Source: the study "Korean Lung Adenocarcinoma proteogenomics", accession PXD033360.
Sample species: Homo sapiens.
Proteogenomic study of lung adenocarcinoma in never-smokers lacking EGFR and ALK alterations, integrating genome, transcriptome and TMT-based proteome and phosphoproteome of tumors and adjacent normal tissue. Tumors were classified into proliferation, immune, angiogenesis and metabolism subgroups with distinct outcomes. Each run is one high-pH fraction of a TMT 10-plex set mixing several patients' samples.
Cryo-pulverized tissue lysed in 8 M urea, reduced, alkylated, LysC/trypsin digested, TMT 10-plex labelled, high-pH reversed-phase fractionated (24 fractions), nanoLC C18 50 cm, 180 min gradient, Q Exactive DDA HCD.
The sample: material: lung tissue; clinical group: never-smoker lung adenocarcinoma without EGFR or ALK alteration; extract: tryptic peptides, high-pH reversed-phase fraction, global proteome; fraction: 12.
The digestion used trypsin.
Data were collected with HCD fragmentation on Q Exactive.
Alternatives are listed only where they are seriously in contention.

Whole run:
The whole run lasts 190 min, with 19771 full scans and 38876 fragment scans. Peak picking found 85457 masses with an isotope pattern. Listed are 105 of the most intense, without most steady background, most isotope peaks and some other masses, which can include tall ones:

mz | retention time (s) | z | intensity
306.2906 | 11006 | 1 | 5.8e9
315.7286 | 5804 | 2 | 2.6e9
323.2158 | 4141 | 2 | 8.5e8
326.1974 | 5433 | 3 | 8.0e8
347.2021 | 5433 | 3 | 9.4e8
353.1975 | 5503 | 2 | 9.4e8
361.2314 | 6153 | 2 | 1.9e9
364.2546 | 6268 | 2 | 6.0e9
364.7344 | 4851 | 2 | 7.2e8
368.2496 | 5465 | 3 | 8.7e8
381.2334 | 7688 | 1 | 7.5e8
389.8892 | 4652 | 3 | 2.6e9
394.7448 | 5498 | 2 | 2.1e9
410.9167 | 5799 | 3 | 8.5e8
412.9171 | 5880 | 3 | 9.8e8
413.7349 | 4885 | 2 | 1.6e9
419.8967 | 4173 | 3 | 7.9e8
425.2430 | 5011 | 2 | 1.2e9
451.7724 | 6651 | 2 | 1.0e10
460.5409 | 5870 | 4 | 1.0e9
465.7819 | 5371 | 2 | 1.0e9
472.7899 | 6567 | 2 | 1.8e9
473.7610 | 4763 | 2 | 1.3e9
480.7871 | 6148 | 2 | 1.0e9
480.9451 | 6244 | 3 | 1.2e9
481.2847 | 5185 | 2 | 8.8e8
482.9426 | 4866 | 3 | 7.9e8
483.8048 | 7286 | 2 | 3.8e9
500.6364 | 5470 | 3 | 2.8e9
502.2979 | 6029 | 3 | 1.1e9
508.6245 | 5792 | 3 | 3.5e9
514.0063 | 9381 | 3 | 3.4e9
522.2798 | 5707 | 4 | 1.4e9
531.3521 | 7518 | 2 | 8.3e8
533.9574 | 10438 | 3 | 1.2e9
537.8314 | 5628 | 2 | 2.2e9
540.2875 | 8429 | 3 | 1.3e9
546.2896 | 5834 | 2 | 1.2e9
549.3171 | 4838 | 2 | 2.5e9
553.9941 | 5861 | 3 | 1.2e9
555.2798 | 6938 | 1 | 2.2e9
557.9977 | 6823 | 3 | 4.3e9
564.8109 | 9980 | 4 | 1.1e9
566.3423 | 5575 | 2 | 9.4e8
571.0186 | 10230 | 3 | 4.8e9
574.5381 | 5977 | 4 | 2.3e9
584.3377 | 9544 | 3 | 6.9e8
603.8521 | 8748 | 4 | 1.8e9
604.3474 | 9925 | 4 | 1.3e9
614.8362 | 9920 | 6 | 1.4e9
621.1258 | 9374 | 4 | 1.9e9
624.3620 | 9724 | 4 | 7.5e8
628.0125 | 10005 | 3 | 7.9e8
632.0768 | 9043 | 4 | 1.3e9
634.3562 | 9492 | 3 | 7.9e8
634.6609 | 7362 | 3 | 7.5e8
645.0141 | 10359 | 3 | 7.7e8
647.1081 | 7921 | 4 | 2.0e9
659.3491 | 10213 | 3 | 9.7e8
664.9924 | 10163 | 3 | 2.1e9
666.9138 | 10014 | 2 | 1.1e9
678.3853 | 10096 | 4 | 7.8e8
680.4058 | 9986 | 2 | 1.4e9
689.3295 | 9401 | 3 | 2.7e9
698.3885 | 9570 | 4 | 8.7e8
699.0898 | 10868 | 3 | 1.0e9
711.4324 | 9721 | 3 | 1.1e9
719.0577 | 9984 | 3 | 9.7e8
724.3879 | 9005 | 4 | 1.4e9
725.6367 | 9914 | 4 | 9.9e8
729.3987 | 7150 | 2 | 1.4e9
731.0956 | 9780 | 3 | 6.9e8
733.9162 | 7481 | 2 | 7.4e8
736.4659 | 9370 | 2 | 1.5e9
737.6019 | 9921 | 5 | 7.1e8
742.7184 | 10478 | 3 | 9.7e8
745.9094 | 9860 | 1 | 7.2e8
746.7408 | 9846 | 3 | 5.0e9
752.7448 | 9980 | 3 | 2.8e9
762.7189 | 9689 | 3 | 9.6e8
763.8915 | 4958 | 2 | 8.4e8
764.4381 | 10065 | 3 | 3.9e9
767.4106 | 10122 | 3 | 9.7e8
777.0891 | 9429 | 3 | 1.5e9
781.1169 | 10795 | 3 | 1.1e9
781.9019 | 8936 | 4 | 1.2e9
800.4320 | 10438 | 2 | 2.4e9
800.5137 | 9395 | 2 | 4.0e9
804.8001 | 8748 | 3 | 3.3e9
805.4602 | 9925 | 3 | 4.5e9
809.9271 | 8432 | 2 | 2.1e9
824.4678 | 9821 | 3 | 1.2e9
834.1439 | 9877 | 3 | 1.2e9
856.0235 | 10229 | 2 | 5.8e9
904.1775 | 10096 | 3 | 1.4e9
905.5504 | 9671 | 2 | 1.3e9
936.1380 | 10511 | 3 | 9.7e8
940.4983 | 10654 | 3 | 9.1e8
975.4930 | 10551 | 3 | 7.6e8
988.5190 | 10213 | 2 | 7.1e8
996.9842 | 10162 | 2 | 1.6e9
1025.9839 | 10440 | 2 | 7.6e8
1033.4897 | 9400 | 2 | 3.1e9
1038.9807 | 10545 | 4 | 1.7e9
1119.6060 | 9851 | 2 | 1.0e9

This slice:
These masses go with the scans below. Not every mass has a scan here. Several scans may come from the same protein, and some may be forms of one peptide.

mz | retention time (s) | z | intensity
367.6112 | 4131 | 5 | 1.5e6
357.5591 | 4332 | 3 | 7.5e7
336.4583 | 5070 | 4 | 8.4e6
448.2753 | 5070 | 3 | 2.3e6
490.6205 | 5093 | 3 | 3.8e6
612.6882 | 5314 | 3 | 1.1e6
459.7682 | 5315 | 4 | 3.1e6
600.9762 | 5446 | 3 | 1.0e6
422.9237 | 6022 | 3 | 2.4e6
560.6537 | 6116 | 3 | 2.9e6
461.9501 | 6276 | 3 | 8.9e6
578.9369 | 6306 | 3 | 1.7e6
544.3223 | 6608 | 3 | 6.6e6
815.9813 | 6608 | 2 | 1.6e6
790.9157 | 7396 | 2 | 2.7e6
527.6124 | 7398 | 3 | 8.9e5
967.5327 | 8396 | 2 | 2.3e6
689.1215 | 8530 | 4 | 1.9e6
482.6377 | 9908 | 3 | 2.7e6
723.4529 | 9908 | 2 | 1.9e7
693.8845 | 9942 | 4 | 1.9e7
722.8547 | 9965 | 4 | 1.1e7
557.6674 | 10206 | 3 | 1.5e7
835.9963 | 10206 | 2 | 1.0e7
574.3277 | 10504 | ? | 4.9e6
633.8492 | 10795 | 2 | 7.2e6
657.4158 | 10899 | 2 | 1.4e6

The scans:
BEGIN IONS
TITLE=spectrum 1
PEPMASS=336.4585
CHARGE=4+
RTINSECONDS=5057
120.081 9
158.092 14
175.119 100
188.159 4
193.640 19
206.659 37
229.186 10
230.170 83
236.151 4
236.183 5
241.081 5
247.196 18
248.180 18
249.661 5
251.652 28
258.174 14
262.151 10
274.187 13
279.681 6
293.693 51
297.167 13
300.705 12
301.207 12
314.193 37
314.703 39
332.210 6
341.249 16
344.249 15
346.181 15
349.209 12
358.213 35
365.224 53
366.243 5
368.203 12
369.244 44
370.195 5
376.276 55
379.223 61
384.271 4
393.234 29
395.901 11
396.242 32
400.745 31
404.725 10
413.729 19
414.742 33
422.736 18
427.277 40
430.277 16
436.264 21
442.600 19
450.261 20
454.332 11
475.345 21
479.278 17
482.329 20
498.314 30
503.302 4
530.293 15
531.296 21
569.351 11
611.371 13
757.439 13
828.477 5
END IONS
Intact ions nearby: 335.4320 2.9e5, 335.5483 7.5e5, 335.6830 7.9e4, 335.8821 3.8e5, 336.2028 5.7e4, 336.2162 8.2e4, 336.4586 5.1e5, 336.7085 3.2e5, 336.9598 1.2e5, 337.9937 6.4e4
Putative peptide: [+229.1629]-RLEEAALRR
Est. probability: 99%
Source protein: PAT complex subunit CCDC47 (CCDC47, Q96A33)
Annotation: 175.119 y1; 230.170 tag ion; 379.223 b4++; 293.693 y5++; 427.277 y3-NH3; 314.703 b3++; 314.193 y2-NH3; 358.213 y6++; 414.742 b5++; 498.314 y4-NH3; 482.329 b2-NH3; 450.261 b6++; 413.729 y7-H2O++; 193.640 b1++; 422.736 y7++; 479.278 y8++; 158.092 y1-NH3; 258.174 y4++; 611.371 b3-NH3; 757.439 b4; 349.209 y6-H2O++; 569.351 y5-NH3; 828.477 b5; 249.661 y4-NH3++

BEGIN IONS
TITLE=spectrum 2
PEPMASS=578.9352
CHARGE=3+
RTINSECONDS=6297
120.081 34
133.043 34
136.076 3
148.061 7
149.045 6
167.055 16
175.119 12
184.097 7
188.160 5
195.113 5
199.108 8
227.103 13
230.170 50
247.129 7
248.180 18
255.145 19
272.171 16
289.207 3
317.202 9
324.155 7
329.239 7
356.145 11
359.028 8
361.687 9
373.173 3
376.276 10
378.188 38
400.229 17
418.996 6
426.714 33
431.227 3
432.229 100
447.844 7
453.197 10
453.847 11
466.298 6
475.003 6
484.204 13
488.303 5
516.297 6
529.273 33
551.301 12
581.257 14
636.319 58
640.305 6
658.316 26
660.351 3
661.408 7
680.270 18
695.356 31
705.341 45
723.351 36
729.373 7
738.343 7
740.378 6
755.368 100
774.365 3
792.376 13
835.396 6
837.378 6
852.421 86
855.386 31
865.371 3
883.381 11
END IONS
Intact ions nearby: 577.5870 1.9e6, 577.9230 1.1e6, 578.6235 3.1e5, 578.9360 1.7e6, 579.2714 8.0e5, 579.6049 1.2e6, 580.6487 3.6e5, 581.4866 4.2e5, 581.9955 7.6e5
Putative peptide: [+229.1629]-SDFGSC[+57.0215]PPEEQPR
Est. probability: 99%
Source protein: Esterase OVCA2 (OVCA2, Q8WZ82)
Annotation: 755.368 y6; 432.229 b2; 852.421 y7; 636.319 b4; 230.170 tag ion; 705.341 b5-H2O; 378.188 y6++; 723.351 b5; 120.081 imm F; 133.043 imm C(cam); 529.273 y4; 426.714 y7++; 695.356 a5; 855.386 a6; 658.316 y5; 255.145 y2-NH3; 400.229 y3; 272.171 y2; 581.257 int. PPEEQ; 484.204 int. PEEQ; 227.103 int. PE; 551.301 a3; 175.119 y1; 883.381 b6; 356.145 int. PEE; 453.197 int. PPEE; 317.202 b1; 199.108 int. PE-CO; 738.343 y6-NH3; 324.155 int. PPE; 835.396 y7-NH3; 640.305 y5-H2O; 195.113 int. PP; 289.207 a1; 865.371 b6-H2O

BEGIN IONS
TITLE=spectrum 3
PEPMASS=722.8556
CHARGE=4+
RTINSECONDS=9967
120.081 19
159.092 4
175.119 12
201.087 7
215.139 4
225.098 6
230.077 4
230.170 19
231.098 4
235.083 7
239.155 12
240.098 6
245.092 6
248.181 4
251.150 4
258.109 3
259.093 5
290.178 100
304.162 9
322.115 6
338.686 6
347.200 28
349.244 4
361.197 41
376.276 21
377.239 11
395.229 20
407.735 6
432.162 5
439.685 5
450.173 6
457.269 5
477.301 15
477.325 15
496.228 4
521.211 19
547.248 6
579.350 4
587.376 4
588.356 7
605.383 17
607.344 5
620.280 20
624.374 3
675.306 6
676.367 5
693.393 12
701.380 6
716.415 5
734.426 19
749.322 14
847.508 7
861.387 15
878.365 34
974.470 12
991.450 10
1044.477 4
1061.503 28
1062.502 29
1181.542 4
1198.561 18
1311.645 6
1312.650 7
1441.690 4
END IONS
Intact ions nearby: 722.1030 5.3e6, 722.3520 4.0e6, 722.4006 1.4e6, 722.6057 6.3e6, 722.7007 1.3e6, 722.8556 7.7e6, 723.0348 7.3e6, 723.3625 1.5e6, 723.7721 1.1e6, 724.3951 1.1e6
Putative peptide: [+229.1629]-FM[+15.9949]FNIADGGFTELHSLWQNEER with an M+2 precursor
Est. probability: 90%
Source protein: Chromodomain-helicase-DNA-binding protein 4 (CHD4, Q14839)
Annotation: 1062.502 y8 isotope; 1061.503 y8; 120.081 imm F; 230.170 tag ion; 861.387 y6; 974.470 y7; 175.119 y1; 377.239 b1; 304.162 y2; 1312.650 y10 isotope; 547.248 y4; 675.306 y5; 1311.645 y10; 607.344 b3-CH4SO; 1044.477 y8-NH3; 230.077 int. DGG; 349.244 a1; 1181.542 b9-NH3; 159.092 imm W

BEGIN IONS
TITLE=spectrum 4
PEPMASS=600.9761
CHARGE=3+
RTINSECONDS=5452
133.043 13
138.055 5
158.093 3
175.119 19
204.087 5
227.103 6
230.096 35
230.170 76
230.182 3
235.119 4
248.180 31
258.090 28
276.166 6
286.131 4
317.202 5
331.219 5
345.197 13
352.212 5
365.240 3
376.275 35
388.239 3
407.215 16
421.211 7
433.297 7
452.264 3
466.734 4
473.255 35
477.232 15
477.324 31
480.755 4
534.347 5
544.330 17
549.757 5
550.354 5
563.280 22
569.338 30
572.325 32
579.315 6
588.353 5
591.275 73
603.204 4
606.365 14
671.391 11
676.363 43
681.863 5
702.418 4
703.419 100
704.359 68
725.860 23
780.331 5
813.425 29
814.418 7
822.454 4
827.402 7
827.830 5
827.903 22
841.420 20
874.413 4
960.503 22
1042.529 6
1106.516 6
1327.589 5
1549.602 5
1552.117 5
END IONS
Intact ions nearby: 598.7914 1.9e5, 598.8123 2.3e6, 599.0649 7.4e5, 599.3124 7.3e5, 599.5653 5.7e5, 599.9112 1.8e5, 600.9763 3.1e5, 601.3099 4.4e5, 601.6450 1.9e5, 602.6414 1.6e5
Putative peptide: [+229.1629]-SC[+57.0215]NLHPC[+57.0215]PETK[+229.1629]
Est. probability: 99%
Source protein: Papilin (PAPLN, O95428)
Annotation: 703.419 y4; 230.170 tag ion; 591.275 b3; 704.359 b4; 676.363 a4; 376.275 y1; 230.096 int. PC[+57.0215]-CO; 477.324 y2; 813.425 a5; 258.090 int. PC[+57.0215]; 960.503 y6; 563.280 a3; 841.420 b5; 477.232 b2; 606.365 y3; 133.043 imm C(cam); 421.211 b5++; 227.103 int. PE; 317.202 b1; 352.212 y4++; 549.757 b7++; 588.353 y3-H2O; 235.119 int. HP; 480.755 y6++

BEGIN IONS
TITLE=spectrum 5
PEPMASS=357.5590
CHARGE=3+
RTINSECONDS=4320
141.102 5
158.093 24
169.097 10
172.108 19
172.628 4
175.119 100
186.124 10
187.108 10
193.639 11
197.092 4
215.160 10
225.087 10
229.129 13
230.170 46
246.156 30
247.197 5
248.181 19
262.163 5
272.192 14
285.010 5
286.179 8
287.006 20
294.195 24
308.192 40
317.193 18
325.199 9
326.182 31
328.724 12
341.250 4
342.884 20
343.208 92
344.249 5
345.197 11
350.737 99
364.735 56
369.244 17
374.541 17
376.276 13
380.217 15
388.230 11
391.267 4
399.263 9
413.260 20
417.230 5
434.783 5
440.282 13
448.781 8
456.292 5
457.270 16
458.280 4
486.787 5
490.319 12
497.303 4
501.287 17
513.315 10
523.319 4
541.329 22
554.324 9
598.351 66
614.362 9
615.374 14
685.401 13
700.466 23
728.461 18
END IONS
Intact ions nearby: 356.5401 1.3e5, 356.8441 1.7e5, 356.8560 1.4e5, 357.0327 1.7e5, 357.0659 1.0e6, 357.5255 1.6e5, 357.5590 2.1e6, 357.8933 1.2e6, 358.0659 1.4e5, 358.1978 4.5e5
Putative peptide: [+229.1629]-RSPLAAAR
Est. probability: 75%
Source protein: Killer cell lectin-like receptor subfamily G member 2 (KLRG2, A4D1S0), if the peptide is right
Annotation: 175.119 y1; 230.170 tag ion; 246.156 y2; 158.093 y1-NH3; 413.260 b6++; 317.193 y3; 229.129 y2-NH3; 685.401 y7; 193.639 b1++; 388.230 y4; 448.781 b7++

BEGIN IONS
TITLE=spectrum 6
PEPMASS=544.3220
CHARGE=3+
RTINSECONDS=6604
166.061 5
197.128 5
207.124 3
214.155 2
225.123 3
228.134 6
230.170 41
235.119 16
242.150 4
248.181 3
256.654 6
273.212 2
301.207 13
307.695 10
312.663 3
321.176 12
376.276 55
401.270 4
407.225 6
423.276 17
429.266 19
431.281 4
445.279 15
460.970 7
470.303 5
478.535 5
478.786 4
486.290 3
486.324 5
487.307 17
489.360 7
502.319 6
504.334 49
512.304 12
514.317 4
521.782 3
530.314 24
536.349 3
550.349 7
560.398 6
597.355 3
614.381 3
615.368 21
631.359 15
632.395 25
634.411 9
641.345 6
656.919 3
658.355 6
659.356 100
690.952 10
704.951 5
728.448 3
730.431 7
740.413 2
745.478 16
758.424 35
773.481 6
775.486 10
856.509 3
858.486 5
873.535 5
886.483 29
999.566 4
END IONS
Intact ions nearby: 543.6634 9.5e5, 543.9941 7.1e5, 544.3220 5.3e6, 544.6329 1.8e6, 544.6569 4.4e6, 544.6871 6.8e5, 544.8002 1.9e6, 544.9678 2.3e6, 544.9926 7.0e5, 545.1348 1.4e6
Putative peptide: [+229.1629]-AQTEVQLQQK[+229.1629]
Est. probability: 99%
Source protein: Golgin subfamily B member 1 (GOLGB1, Q14789)
Annotation: 659.356 b4; 376.276 y1; 504.334 y2; 230.170 tag ion; 758.424 b5; 886.483 b6; 632.395 y3; 530.314 b3; 615.368 y3-NH3; 429.266 b2; 487.307 y2-NH3; 745.478 y4; 631.359 a4; 301.207 b1; 512.304 b3-H2O; 730.431 a5; 641.345 b4-H2O; 502.319 a3; 228.134 int. VQ; 486.324 y2-H2O; 873.535 y5; 858.486 a6; 242.150 int. QL; 999.566 b7; 401.270 a2; 614.381 y3-H2O; 728.448 y4-NH3; 856.509 y5-NH3; 273.212 a1; 214.155 int. QL-CO; 740.413 b5-H2O

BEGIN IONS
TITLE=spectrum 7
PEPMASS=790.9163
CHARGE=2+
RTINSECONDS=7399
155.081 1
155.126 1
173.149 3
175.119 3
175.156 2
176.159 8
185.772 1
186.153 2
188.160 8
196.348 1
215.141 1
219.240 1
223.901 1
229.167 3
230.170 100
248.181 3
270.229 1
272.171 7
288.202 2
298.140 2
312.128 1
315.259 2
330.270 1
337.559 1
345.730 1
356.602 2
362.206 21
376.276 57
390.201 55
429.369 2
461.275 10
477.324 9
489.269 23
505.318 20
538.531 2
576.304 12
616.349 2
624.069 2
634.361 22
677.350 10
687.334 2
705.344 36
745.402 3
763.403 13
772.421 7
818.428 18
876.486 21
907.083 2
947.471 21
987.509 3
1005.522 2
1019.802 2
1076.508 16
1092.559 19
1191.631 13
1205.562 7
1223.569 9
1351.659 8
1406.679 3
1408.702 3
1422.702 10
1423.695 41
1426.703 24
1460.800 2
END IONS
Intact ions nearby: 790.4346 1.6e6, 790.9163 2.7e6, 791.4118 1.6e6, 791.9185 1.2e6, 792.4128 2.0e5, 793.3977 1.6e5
Putative peptide: [+229.1629]-C[+57.0215]VSELEEEK[+229.1629]
Est. probability: 99%
Source protein: Golgin subfamily B member 1 (GOLGB1, Q14789)
Annotation: 230.170 tag ion; 376.276 y1; 390.201 b1; 705.344 b4; 489.269 b2; 634.361 y3; 362.206 a1; 947.471 b6; 876.486 y5; 505.318 y2; 1092.559 y7; 818.428 b5; 1076.508 b7; 1191.631 y8; 763.403 y4; 576.304 b3; 461.275 a2; 677.350 a4; 1205.562 b8; 1005.522 y6; 616.349 y3-H2O; 687.334 b4-H2O

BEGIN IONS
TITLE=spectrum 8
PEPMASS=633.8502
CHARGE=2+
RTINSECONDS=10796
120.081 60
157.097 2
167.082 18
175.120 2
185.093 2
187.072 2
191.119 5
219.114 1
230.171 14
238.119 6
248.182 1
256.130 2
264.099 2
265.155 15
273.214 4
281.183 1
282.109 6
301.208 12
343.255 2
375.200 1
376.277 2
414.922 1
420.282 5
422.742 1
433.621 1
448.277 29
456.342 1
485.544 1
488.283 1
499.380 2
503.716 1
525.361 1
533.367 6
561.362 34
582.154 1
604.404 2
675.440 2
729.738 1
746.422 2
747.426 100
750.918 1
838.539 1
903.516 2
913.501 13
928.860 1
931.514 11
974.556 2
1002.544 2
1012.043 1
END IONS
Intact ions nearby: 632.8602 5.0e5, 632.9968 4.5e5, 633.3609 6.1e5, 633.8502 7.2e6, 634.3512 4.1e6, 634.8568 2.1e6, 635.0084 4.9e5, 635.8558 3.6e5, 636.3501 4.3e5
Putative peptide: [+229.1629]-AFLADPSAFV
Est. probability: 99%
Source protein: Putative ribosomal protein uL10-like (RPLP0P6, Q8NHW5) (or a close relative)
Annotation: 747.426 b5; 120.081 imm F; 561.362 b3; 448.277 b2; 167.082 int. PS-H2O; 265.155 y2; 230.171 tag ion; 913.501 b7-H2O; 301.208 b1; 931.514 b7; 238.119 int. PSA-H2O; 533.367 a3; 191.119 int. AF-CO; 420.282 a2; 273.214 a1; 974.556 a8; 256.130 int. PSA; 187.072 int. AD; 1002.544 b8; 903.516 a7; 157.097 int. PS-CO; 185.093 int. PS; 219.114 int. AF

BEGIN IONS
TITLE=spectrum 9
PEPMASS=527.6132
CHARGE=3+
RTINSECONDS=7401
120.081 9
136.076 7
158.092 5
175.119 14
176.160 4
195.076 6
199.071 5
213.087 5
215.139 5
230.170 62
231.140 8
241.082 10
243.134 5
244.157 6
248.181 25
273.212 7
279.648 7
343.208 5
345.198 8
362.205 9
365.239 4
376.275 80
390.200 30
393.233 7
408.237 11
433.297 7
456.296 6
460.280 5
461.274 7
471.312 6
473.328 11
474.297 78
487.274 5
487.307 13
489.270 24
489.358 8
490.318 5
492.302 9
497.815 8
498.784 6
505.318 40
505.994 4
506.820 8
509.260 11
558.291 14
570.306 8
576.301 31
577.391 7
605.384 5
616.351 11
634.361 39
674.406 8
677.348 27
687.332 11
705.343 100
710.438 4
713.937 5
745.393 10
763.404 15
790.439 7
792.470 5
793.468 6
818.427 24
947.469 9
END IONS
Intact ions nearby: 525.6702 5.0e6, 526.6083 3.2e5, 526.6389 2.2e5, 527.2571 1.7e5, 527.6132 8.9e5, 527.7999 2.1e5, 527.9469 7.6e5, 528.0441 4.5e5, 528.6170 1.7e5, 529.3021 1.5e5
Same neutral mass as scan 7, at another charge and at about the same time. Shared peaks include that scan's b3, b4, b5, b6, y1, y2, y3 and y4.
Putative peptide: [+229.1629]-C[+57.0215]VSELEEEK[+229.1629]
Est. probability: 99%
Source protein: Golgin subfamily B member 1 (GOLGB1, Q14789)
Annotation: 705.343 b4; 376.275 y1; 230.170 tag ion; 505.318 y2; 634.361 y3; 576.301 b3; 390.200 b1; 677.348 a4; 818.427 b5; 489.270 b2; 763.404 y4; 558.291 b3-H2O; 487.307 y2-H2O; 687.332 b4-H2O; 616.351 y3-H2O; 745.393 y4-H2O; 362.205 a1; 947.469 b6; 461.274 a2; 244.157 y2-H2O++; 215.139 int. EL-CO; 243.134 int. EL

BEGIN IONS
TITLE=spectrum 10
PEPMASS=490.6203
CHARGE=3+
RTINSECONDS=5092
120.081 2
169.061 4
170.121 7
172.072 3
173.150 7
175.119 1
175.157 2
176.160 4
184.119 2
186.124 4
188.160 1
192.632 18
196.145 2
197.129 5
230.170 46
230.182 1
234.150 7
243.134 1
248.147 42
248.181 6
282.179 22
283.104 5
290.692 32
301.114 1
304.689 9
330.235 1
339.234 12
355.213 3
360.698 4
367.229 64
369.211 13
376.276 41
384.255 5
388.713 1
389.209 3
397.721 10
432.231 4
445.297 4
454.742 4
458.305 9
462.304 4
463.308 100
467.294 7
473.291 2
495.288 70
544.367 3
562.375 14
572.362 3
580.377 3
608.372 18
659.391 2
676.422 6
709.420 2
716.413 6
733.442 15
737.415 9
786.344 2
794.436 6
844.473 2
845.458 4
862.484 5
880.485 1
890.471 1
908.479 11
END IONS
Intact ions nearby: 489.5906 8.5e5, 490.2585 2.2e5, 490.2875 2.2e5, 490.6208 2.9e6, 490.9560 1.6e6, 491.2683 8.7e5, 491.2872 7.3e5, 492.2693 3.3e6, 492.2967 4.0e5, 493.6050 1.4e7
Putative peptide: [+229.1629]-HQIEGNVSK[+229.1629]
Est. probability: 99%
Source protein: Golgin subfamily B member 1 (GOLGB1, Q14789)
Annotation: 463.308 y2; 495.288 b2; 367.229 b1; 230.170 tag ion; 248.147 b2++; 376.276 y1; 608.372 b3; 733.442 y5; 562.375 y3; 369.211 b4++; 339.234 a1; 908.479 b6; 397.721 b5++; 304.689 b3++; 737.415 b4; 467.294 a2; 794.436 b5; 676.422 y4; 716.413 y5-NH3; 862.484 y6; 283.104 int. EGN-H2O; 454.742 b6++; 360.698 b4-NH3++; 445.297 y2-H2O; 845.458 y6-NH3; 580.377 a3; 544.367 y3-H2O; 172.072 int. GN; 389.209 b5-NH3++; 844.473 y6-H2O; 184.119 b1++; 659.391 y4-NH3; 709.420 a4; 880.485 a6; 301.114 int. EGN; 243.134 int. IE; 890.471 b6-H2O; 388.713 b5-H2O++

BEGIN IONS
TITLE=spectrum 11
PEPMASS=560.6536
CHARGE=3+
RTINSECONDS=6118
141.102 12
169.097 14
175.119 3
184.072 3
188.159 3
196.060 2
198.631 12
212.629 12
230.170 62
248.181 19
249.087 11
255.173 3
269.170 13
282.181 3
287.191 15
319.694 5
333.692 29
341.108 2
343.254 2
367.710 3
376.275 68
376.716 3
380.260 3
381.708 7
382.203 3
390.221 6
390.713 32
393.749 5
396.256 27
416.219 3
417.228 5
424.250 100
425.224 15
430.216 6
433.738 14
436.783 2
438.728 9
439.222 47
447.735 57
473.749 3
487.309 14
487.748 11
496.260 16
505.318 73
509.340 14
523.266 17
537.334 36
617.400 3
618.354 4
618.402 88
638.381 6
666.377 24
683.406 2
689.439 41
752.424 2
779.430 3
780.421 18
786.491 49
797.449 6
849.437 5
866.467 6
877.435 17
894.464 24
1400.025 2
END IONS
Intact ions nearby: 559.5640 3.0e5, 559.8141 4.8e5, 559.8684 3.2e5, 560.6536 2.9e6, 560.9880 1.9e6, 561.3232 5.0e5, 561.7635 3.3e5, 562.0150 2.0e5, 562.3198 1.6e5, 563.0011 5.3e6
Putative peptide: [+229.1629]-GHLENNPALEK[+229.1629]
Est. probability: 99%
Source protein: Putative ribosomal protein uL10-like (RPLP0P6, Q8NHW5) (or a close relative)
Annotation: 424.250 b2; 618.402 y3; 505.318 y2; 376.275 y1; 230.170 tag ion; 447.735 b6++; 786.491 y5; 439.222 b6-NH3++; 689.439 y4; 537.334 b3; 390.713 b5++; 333.692 b4++; 396.256 a2; 666.377 b4; 894.464 b6; 780.421 b5; 877.435 b6-NH3; 523.266 b8-NH3++; 496.260 b7++; 287.191 b1; 487.309 y2-H2O; 169.097 int. PA; 509.340 a3; 269.170 b3++; 141.102 int. PA-CO; 212.629 b2++; 487.748 b7-NH3++; 438.728 b6-H2O++; 381.708 b5-H2O++; 866.467 a6; 638.381 a4; 393.749 y5++; 382.203 b5-NH3++; 282.181 int. PAL; 752.424 a5

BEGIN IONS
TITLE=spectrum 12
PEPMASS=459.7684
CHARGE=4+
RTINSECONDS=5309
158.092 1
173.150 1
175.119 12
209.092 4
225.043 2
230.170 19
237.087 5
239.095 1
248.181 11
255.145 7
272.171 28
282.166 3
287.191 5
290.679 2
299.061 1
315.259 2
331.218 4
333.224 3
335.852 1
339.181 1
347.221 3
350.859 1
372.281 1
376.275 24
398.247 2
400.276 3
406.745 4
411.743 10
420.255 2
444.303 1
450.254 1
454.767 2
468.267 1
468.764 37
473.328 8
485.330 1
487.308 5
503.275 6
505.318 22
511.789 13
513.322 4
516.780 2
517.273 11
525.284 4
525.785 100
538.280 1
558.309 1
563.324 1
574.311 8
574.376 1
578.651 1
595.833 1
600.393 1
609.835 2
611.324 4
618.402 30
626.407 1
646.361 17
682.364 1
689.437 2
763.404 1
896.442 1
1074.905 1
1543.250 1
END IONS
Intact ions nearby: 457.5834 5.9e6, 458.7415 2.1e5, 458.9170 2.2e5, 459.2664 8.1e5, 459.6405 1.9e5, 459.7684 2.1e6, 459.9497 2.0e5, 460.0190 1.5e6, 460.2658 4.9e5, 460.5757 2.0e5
Against scan 11, this peptide measures about 156.11 Da heavier. Shared peaks include scan 11's y1, y2, y3 and y4. Shifted by that mass, divided by the ion's charge: that scan's b2++ to 290.679 (b3++ here), b3++ to 347.221 (b4++ here), b4++ to 411.743 (b5++ here), b5++ to 468.764 (b6++ here), b6++ to 525.785 (b7++ here).
Putative peptide: [+229.1629]-RGHLENNPALEK[+229.1629]
Est. probability: 99%
Source protein: Putative ribosomal protein uL10-like (RPLP0P6, Q8NHW5) (or a close relative)
Annotation: 525.785 b7++; 468.764 b6++; 618.402 y3; 376.275 y1; 505.318 y2; 230.170 tag ion; 517.273 b7-NH3++; 411.743 b5++; 574.311 b8++; 487.308 y2-H2O; 347.221 b4++; 282.166 b3-NH3++; 609.835 b9++; 689.437 y4; 516.780 b7-H2O++; 290.679 b3++; 350.859 b7+++; 600.393 y3-H2O; 563.324 b3-NH3

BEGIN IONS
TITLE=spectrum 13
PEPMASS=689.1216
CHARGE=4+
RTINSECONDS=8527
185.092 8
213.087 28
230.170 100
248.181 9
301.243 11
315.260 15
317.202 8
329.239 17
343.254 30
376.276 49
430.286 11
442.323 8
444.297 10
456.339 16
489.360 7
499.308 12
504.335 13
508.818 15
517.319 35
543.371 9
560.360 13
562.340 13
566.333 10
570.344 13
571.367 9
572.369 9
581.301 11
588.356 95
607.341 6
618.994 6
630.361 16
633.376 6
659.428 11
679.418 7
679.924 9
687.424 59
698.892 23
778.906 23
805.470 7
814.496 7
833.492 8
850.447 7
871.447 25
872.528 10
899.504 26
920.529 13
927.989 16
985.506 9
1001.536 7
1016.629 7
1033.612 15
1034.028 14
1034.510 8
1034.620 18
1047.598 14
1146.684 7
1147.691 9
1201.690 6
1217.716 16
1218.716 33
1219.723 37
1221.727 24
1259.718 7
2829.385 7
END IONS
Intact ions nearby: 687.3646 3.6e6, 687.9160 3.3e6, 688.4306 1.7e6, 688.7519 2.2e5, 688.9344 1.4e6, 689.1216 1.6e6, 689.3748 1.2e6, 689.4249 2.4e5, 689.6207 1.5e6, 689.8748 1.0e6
Putative peptide: [+229.1629]-SLSAVPDIGQC[+57.0215]HQDELERLK[+229.1629]
Est. probability: 99%
Source protein: Golgin subfamily B member 1 (GOLGB1, Q14789)
Annotation: 230.170 tag ion; 588.356 b4; 687.424 b5; 376.276 y1; 517.319 b3; 213.087 int. PD; 899.504 b7; 871.447 y12++; 778.906 y10++; 698.892 y9++; 927.989 y13++; 630.361 y8++; 508.818 y6++; 1034.028 y15++; 560.360 a4; 570.344 b4-H2O; 499.308 b3-H2O; 659.428 a5; 430.286 b2; 581.301 y12+++; 444.297 y5++; 566.333 y7++; 985.506 y14++; 185.092 int. PD-CO; 317.202 b1; 489.360 y2; 1259.718 y8; 1016.629 y6; 618.994 y13+++
Another precursor seems to contribute: [+229.1629]-IISSIEQK[+229.1629]/2 at m/z 688.43, with 456.339 b2; 504.335 y2; 543.371 b3; 633.376 y3; 833.492 y5; 872.528 b6; 920.529 y6; 1033.612 y7

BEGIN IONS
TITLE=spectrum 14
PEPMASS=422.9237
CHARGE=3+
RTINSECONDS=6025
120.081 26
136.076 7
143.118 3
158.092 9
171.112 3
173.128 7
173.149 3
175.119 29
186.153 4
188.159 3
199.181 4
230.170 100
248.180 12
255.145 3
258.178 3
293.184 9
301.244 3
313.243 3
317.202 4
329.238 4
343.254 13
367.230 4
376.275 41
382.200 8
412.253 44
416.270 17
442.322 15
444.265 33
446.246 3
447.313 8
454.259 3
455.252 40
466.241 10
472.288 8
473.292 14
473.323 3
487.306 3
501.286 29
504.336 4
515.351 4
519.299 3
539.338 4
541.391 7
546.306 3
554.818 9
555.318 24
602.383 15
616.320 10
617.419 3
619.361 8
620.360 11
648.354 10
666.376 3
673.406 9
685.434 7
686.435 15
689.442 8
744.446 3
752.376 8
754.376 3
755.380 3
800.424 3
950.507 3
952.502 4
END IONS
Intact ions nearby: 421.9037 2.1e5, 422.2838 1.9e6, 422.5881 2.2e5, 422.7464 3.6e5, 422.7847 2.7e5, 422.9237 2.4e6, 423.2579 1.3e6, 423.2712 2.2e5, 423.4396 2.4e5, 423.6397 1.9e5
Putative peptide: [+229.1629]-VDGFSRK[+229.1629]
Est. probability: 90%
Source protein: Serine/threonine-protein phosphatase 2A 56 kDa regulatory subunit epsilon isoform (PPP2R5E, Q16537)
Annotation: 230.170 tag ion; 412.253 y5++; 376.275 y1; 444.265 b2; 501.286 b3; 120.081 imm F; 416.270 a2; 602.383 y3-NH3; 473.292 a3; 620.360 a4; 648.354 b4; 329.238 b1; 515.351 y2-NH3; 301.244 a1; 258.178 y2-NH3++; 446.246 b6++

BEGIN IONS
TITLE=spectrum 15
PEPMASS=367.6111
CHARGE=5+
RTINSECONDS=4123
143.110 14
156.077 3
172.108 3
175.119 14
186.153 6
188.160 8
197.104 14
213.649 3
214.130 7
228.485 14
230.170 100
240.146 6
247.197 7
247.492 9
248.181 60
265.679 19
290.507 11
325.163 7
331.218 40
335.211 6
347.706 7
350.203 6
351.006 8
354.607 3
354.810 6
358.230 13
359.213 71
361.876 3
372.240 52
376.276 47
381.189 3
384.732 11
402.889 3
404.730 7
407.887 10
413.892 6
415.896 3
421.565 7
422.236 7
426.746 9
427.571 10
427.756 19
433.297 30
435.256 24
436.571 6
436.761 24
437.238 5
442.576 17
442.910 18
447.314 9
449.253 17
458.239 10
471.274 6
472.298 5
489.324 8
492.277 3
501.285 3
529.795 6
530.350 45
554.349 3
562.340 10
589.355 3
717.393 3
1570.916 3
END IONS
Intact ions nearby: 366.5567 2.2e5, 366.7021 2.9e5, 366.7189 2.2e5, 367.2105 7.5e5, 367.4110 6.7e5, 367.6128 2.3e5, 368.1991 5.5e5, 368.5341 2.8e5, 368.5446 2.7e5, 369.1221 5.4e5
Putative peptide: [+229.1629]-ELM[+15.9949]RGEEGRPGK[+229.1629] with an M+1 precursor
Est. probability: 90%
Source protein: Chromodomain-helicase-DNA-binding protein 4 (CHD4, Q14839)
Annotation: 230.170 tag ion; 359.213 b1; 372.240 y5++; 376.276 y1; 530.350 y3; 331.218 a1; 433.297 y2; 436.761 y6++; 265.679 y3++; 427.756 y6-H2O++; 214.130 int. RG; 354.810 precursor-CH4SO^5 isotope; 529.795 y8++; 472.298 b2; 354.607 precursor-CH4SO^5; 492.277 y11+++; 501.285 y7++

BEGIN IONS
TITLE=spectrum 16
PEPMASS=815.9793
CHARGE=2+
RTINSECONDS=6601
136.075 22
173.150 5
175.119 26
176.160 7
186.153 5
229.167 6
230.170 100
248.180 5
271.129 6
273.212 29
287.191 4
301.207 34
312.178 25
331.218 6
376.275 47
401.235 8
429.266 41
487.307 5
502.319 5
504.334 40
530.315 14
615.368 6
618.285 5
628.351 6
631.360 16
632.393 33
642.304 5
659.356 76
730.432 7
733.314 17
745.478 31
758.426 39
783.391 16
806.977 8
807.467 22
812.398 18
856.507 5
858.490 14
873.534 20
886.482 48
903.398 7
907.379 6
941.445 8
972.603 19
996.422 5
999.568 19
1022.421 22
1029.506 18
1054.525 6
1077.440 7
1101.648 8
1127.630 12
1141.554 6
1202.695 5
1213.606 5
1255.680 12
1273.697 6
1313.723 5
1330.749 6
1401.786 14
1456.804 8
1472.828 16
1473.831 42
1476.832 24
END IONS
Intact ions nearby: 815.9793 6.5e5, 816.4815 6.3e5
The same neutral mass as scan 6, at another charge and at about the same time. Shared peaks include that scan's b5, b6, b7, y1, y2, y3, y4 and y5.
Putative peptide: [+229.1629]-AQTEVQLQQK[+229.1629]
Est. probability: 99%
Source protein: Golgin subfamily B member 1 (GOLGB1, Q14789)
Annotation: 230.170 tag ion; 659.356 b4; 886.482 b6; 376.275 y1; 429.266 b2; 504.334 y2; 758.426 b5; 301.207 b1; 632.393 y3; 745.478 y4; 273.212 a1; 807.467 precursor-NH3++; 873.534 y5; 999.568 b7; 972.603 y6; 631.360 a4; 530.315 b3; 858.490 a6; 1255.680 b9; 1127.630 b8; 1101.648 y7; 806.977 precursor-H2O++; 730.432 a5; 1330.749 y9; 615.368 y3-NH3; 1202.695 y8; 1313.723 y9-NH3; 856.507 y5-NH3; 502.319 a3; 487.307 y2-NH3

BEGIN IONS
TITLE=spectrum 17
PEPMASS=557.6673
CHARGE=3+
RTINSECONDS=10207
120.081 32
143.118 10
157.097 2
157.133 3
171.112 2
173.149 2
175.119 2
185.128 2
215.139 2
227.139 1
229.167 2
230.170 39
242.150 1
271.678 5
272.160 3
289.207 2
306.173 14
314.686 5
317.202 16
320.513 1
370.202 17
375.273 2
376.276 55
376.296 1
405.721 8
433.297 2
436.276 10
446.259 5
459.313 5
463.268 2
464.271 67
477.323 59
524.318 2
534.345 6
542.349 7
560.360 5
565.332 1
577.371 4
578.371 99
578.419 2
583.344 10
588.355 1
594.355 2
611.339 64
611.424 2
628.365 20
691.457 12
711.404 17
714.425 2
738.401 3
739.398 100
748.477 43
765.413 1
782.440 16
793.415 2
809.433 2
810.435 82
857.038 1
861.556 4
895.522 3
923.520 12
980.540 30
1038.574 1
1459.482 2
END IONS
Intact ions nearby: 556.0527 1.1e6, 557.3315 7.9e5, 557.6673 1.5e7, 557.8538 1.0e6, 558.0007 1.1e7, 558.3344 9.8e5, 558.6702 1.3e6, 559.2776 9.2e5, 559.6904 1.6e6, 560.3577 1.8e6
Putative peptide: [+229.1629]-SFFQALGITTK[+229.1629]
Est. probability: 99%
Source protein: Putative ribosomal protein uL10-like (RPLP0P6, Q8NHW5) (or a close relative)
Annotation: 739.398 b4; 578.371 y3; 810.435 b5; 464.271 b2; 611.339 b3; 477.323 y2; 376.276 y1; 748.477 y5; 230.170 tag ion; 120.081 imm F; 980.540 b7; 711.404 a4; 782.440 a5; 317.202 b1; 691.457 y4; 923.520 b6; 583.344 a3; 143.118 int. LG-CO; 436.276 a2; 446.259 b2-H2O; 459.313 y2-H2O; 560.360 y3-H2O; 861.556 y6; 272.160 int. GIT; 895.522 a6; 157.133 int. AL-CO; 215.139 int. IT; 171.112 int. LG; 185.128 int. AL; 289.207 a1; 793.415 b5-NH3; 242.150 int. ALG

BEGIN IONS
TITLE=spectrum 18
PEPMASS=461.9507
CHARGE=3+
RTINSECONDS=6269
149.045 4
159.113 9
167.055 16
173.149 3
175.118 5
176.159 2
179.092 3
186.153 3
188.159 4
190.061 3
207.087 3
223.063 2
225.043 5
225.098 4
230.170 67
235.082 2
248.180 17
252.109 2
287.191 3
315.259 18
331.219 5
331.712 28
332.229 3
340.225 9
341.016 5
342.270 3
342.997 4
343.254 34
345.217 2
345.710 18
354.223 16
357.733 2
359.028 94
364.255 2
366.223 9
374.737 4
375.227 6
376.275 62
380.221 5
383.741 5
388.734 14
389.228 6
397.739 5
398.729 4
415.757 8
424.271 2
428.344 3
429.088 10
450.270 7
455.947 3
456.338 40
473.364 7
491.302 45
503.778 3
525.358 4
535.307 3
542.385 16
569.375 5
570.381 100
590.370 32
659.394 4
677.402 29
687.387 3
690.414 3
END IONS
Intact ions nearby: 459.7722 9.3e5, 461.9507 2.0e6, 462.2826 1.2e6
Putative peptide: [+229.1629]-ILNHSVDK[+229.1629]
Est. probability: 90%
Also possible: [+229.1629]-IINHSVDK[+229.1629] (5%)
Source protein: Chromodomain-helicase-DNA-binding protein 4 (CHD4, Q14839) (or a close relative)
Annotation for the leading candidate: 570.381 b3; 230.170 tag ion; 376.275 y1; 491.302 y2; 456.338 b2; 343.254 b1; 590.370 y3; 677.402 y4; 345.710 b4-NH3++; 315.259 a1; 354.223 b4++; 542.385 a3; 388.734 b5-H2O++; 389.228 b5-NH3++; 397.739 b5++; 398.729 y5-H2O++; 659.394 y4-H2O; 225.098 int. HS; 428.344 a2; 207.087 int. HS-H2O; 690.414 b4-NH3; 455.947 precursor-H2O+++; 345.217 b4-H2O++; 252.109 int. NH

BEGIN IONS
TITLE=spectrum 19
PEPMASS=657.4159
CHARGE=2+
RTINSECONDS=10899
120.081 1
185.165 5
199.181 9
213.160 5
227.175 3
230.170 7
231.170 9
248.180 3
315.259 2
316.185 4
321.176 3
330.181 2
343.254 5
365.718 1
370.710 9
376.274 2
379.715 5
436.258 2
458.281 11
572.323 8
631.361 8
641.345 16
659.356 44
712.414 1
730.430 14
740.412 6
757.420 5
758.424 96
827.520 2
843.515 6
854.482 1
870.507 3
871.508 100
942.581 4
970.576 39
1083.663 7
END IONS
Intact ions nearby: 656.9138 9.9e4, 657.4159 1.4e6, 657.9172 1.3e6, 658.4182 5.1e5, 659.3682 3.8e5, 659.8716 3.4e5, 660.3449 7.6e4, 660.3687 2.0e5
Putative peptide: [+229.1629]-IDNSVLVLIV
Est. probability: 99%
Source protein: Apoptosis-inducing factor 1, mitochondrial (AIFM1, O95831)
Annotation: 871.508 b6; 758.424 b5; 659.356 b4; 970.576 b7; 641.345 b4-H2O; 730.430 a5; 458.281 b2; 231.170 y2; 199.181 int. LI-CO; 572.323 b3; 631.361 a4; 230.170 tag ion; 1083.663 b8; 843.515 a6; 740.412 b5-H2O; 213.160 y2-H2O; 343.254 b1; 942.581 a7; 227.175 int. LI; 315.259 a1; 854.482 b6-NH3

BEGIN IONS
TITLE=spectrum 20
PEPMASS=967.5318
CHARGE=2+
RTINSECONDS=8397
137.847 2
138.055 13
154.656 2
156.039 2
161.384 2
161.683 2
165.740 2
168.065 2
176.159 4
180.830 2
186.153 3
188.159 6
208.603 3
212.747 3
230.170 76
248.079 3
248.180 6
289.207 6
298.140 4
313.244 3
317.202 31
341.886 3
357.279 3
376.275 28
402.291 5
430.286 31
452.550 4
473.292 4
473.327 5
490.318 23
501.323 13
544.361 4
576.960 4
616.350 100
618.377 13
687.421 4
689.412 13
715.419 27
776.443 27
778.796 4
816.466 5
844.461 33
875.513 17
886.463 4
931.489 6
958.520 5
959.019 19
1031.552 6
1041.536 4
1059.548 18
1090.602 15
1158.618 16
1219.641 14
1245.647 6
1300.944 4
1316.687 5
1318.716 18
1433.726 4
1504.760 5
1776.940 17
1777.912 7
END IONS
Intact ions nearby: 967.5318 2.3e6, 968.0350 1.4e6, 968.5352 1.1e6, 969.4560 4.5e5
Putative peptide: [+229.1629]-SLADVESQVSAQNK[+229.1629]
Est. probability: 99%
Source protein: Golgin subfamily B member 1 (GOLGB1, Q14789)
Annotation: 616.350 b4; 230.170 tag ion; 844.461 b6; 317.202 b1; 430.286 b2; 376.275 y1; 776.443 y5; 715.419 b5; 490.318 y2; 959.019 precursor-NH3++; 1318.716 y10; 1059.548 b8; 875.513 y6; 1158.618 b9; 1090.602 y8; 1219.641 y9; 501.323 b3; 618.377 y3; 689.412 y4; 1245.647 b10; 1031.552 a8; 289.207 a1; 931.489 b7; 958.520 precursor-H2O++; 473.327 a3; 1316.687 b11; 402.291 a2; 816.466 a6; 687.421 a5; 1433.726 y11; 1041.536 b8-H2O; 473.292 y2-NH3

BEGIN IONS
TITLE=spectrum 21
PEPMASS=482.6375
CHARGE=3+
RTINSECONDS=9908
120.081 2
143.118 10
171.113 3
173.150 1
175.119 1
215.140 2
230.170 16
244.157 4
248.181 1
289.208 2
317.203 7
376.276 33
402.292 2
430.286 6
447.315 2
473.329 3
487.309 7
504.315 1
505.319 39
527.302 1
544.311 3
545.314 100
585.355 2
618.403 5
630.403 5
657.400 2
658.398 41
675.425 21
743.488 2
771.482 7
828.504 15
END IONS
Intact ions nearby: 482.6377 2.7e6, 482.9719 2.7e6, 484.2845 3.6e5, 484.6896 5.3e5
Putative peptide: [+229.1629]-SLDLLGLEK[+229.1629]
Est. probability: 99%
Source protein: Tyrosyl-DNA phosphodiesterase 2 (TDP2, O95551)
Annotation: 545.314 b3; 658.398 b4; 505.319 y2; 376.276 y1; 675.425 y4; 230.170 tag ion; 828.504 b6; 143.118 int. LG-CO; 771.482 b5; 317.203 b1; 487.309 y2-H2O; 430.286 b2; 630.403 a4; 618.403 y3; 244.157 y2-H2O++; 171.113 int. LG; 402.292 a2; 743.488 a5; 289.208 a1; 527.302 b3-H2O

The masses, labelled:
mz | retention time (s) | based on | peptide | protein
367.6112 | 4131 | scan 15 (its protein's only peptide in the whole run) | [+229.1629]-ELM[+15.9949]RGEEGRPGK[+229.1629] with an M+1 precursor | CHD4 (rests on one peptide)
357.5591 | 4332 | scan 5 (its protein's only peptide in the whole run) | [+229.1629]-RSPLAAAR (uncertain) | KLRG2, if the peptide is right (rests on one peptide)
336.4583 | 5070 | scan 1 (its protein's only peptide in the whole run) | [+229.1629]-RLEEAALRR | CCDC47 (rests on one peptide)
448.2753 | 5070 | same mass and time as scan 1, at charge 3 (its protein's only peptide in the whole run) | [+229.1629]-RLEEAALRR | CCDC47 (rests on one peptide)
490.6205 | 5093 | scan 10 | [+229.1629]-HQIEGNVSK[+229.1629] | GOLGB1
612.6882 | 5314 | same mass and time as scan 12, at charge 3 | [+229.1629]-RGHLENNPALEK[+229.1629] | RPLP0P6 (or a close relative)
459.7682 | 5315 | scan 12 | [+229.1629]-RGHLENNPALEK[+229.1629] | RPLP0P6 (or a close relative)
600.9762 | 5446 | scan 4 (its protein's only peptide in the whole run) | [+229.1629]-SC[+57.0215]NLHPC[+57.0215]PETK[+229.1629] | PAPLN (rests on one peptide)
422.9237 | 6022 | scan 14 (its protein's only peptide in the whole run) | [+229.1629]-VDGFSRK[+229.1629] | PPP2R5E (rests on one peptide)
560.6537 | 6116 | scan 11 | [+229.1629]-GHLENNPALEK[+229.1629] | RPLP0P6 (or a close relative)
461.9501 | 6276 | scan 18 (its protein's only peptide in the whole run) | [+229.1629]-ILNHSVDK[+229.1629] | CHD4 (or a close relative) (rests on one peptide)
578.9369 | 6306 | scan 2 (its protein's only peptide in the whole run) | [+229.1629]-SDFGSC[+57.0215]PPEEQPR | OVCA2 (rests on one peptide)
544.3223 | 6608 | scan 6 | [+229.1629]-AQTEVQLQQK[+229.1629] | GOLGB1
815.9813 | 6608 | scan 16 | [+229.1629]-AQTEVQLQQK[+229.1629] | GOLGB1
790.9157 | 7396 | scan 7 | [+229.1629]-C[+57.0215]VSELEEEK[+229.1629] | GOLGB1
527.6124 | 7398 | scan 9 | [+229.1629]-C[+57.0215]VSELEEEK[+229.1629] | GOLGB1
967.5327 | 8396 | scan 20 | [+229.1629]-SLADVESQVSAQNK[+229.1629] | GOLGB1
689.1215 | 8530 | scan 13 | [+229.1629]-SLSAVPDIGQC[+57.0215]HQDELERLK[+229.1629] | GOLGB1
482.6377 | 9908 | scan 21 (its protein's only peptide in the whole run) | [+229.1629]-SLDLLGLEK[+229.1629] | TDP2 (rests on one peptide)
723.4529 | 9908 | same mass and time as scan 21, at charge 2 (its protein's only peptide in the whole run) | [+229.1629]-SLDLLGLEK[+229.1629] | TDP2 (rests on one peptide)
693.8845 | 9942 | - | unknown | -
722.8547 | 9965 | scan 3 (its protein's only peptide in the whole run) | [+229.1629]-FM[+15.9949]FNIADGGFTELHSLWQNEER with an M+2 precursor | CHD4 (rests on one peptide)
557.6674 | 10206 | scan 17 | [+229.1629]-SFFQALGITTK[+229.1629] | RPLP0P6 (or a close relative)
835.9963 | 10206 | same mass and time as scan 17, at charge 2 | [+229.1629]-SFFQALGITTK[+229.1629] | RPLP0P6 (or a close relative)
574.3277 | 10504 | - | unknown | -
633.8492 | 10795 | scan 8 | [+229.1629]-AFLADPSAFV | RPLP0P6 (or a close relative)
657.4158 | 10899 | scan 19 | [+229.1629]-IDNSVLVLIV | AIFM1

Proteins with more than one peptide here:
- Scans 3, 15 and 18: 3 peptides of Chromodomain-helicase-DNA-binding protein 4 (CHD4, Q14839). These scans cover residues 627-634, 676-687 and 1696-1717 of its 1912 residues. 1 of the peptides could also come from a close relative.
- Scans 6, 7, 9, 10, 13, 16 and 20: 5 peptides of Golgin subfamily B member 1 (GOLGB1, Q14789). These scans cover residues 671-690, 1519-1532, 1761-1769, 1964-1972 and 2268-2277 of its 3259 residues.
- Scans 8, 11, 12 and 17: 4 peptides of Putative ribosomal protein uL10-like (RPLP0P6, Q8NHW5). These scans cover residues 66-77, 136-146 and 267-276 of its 317 residues. Each could also come from a close relative.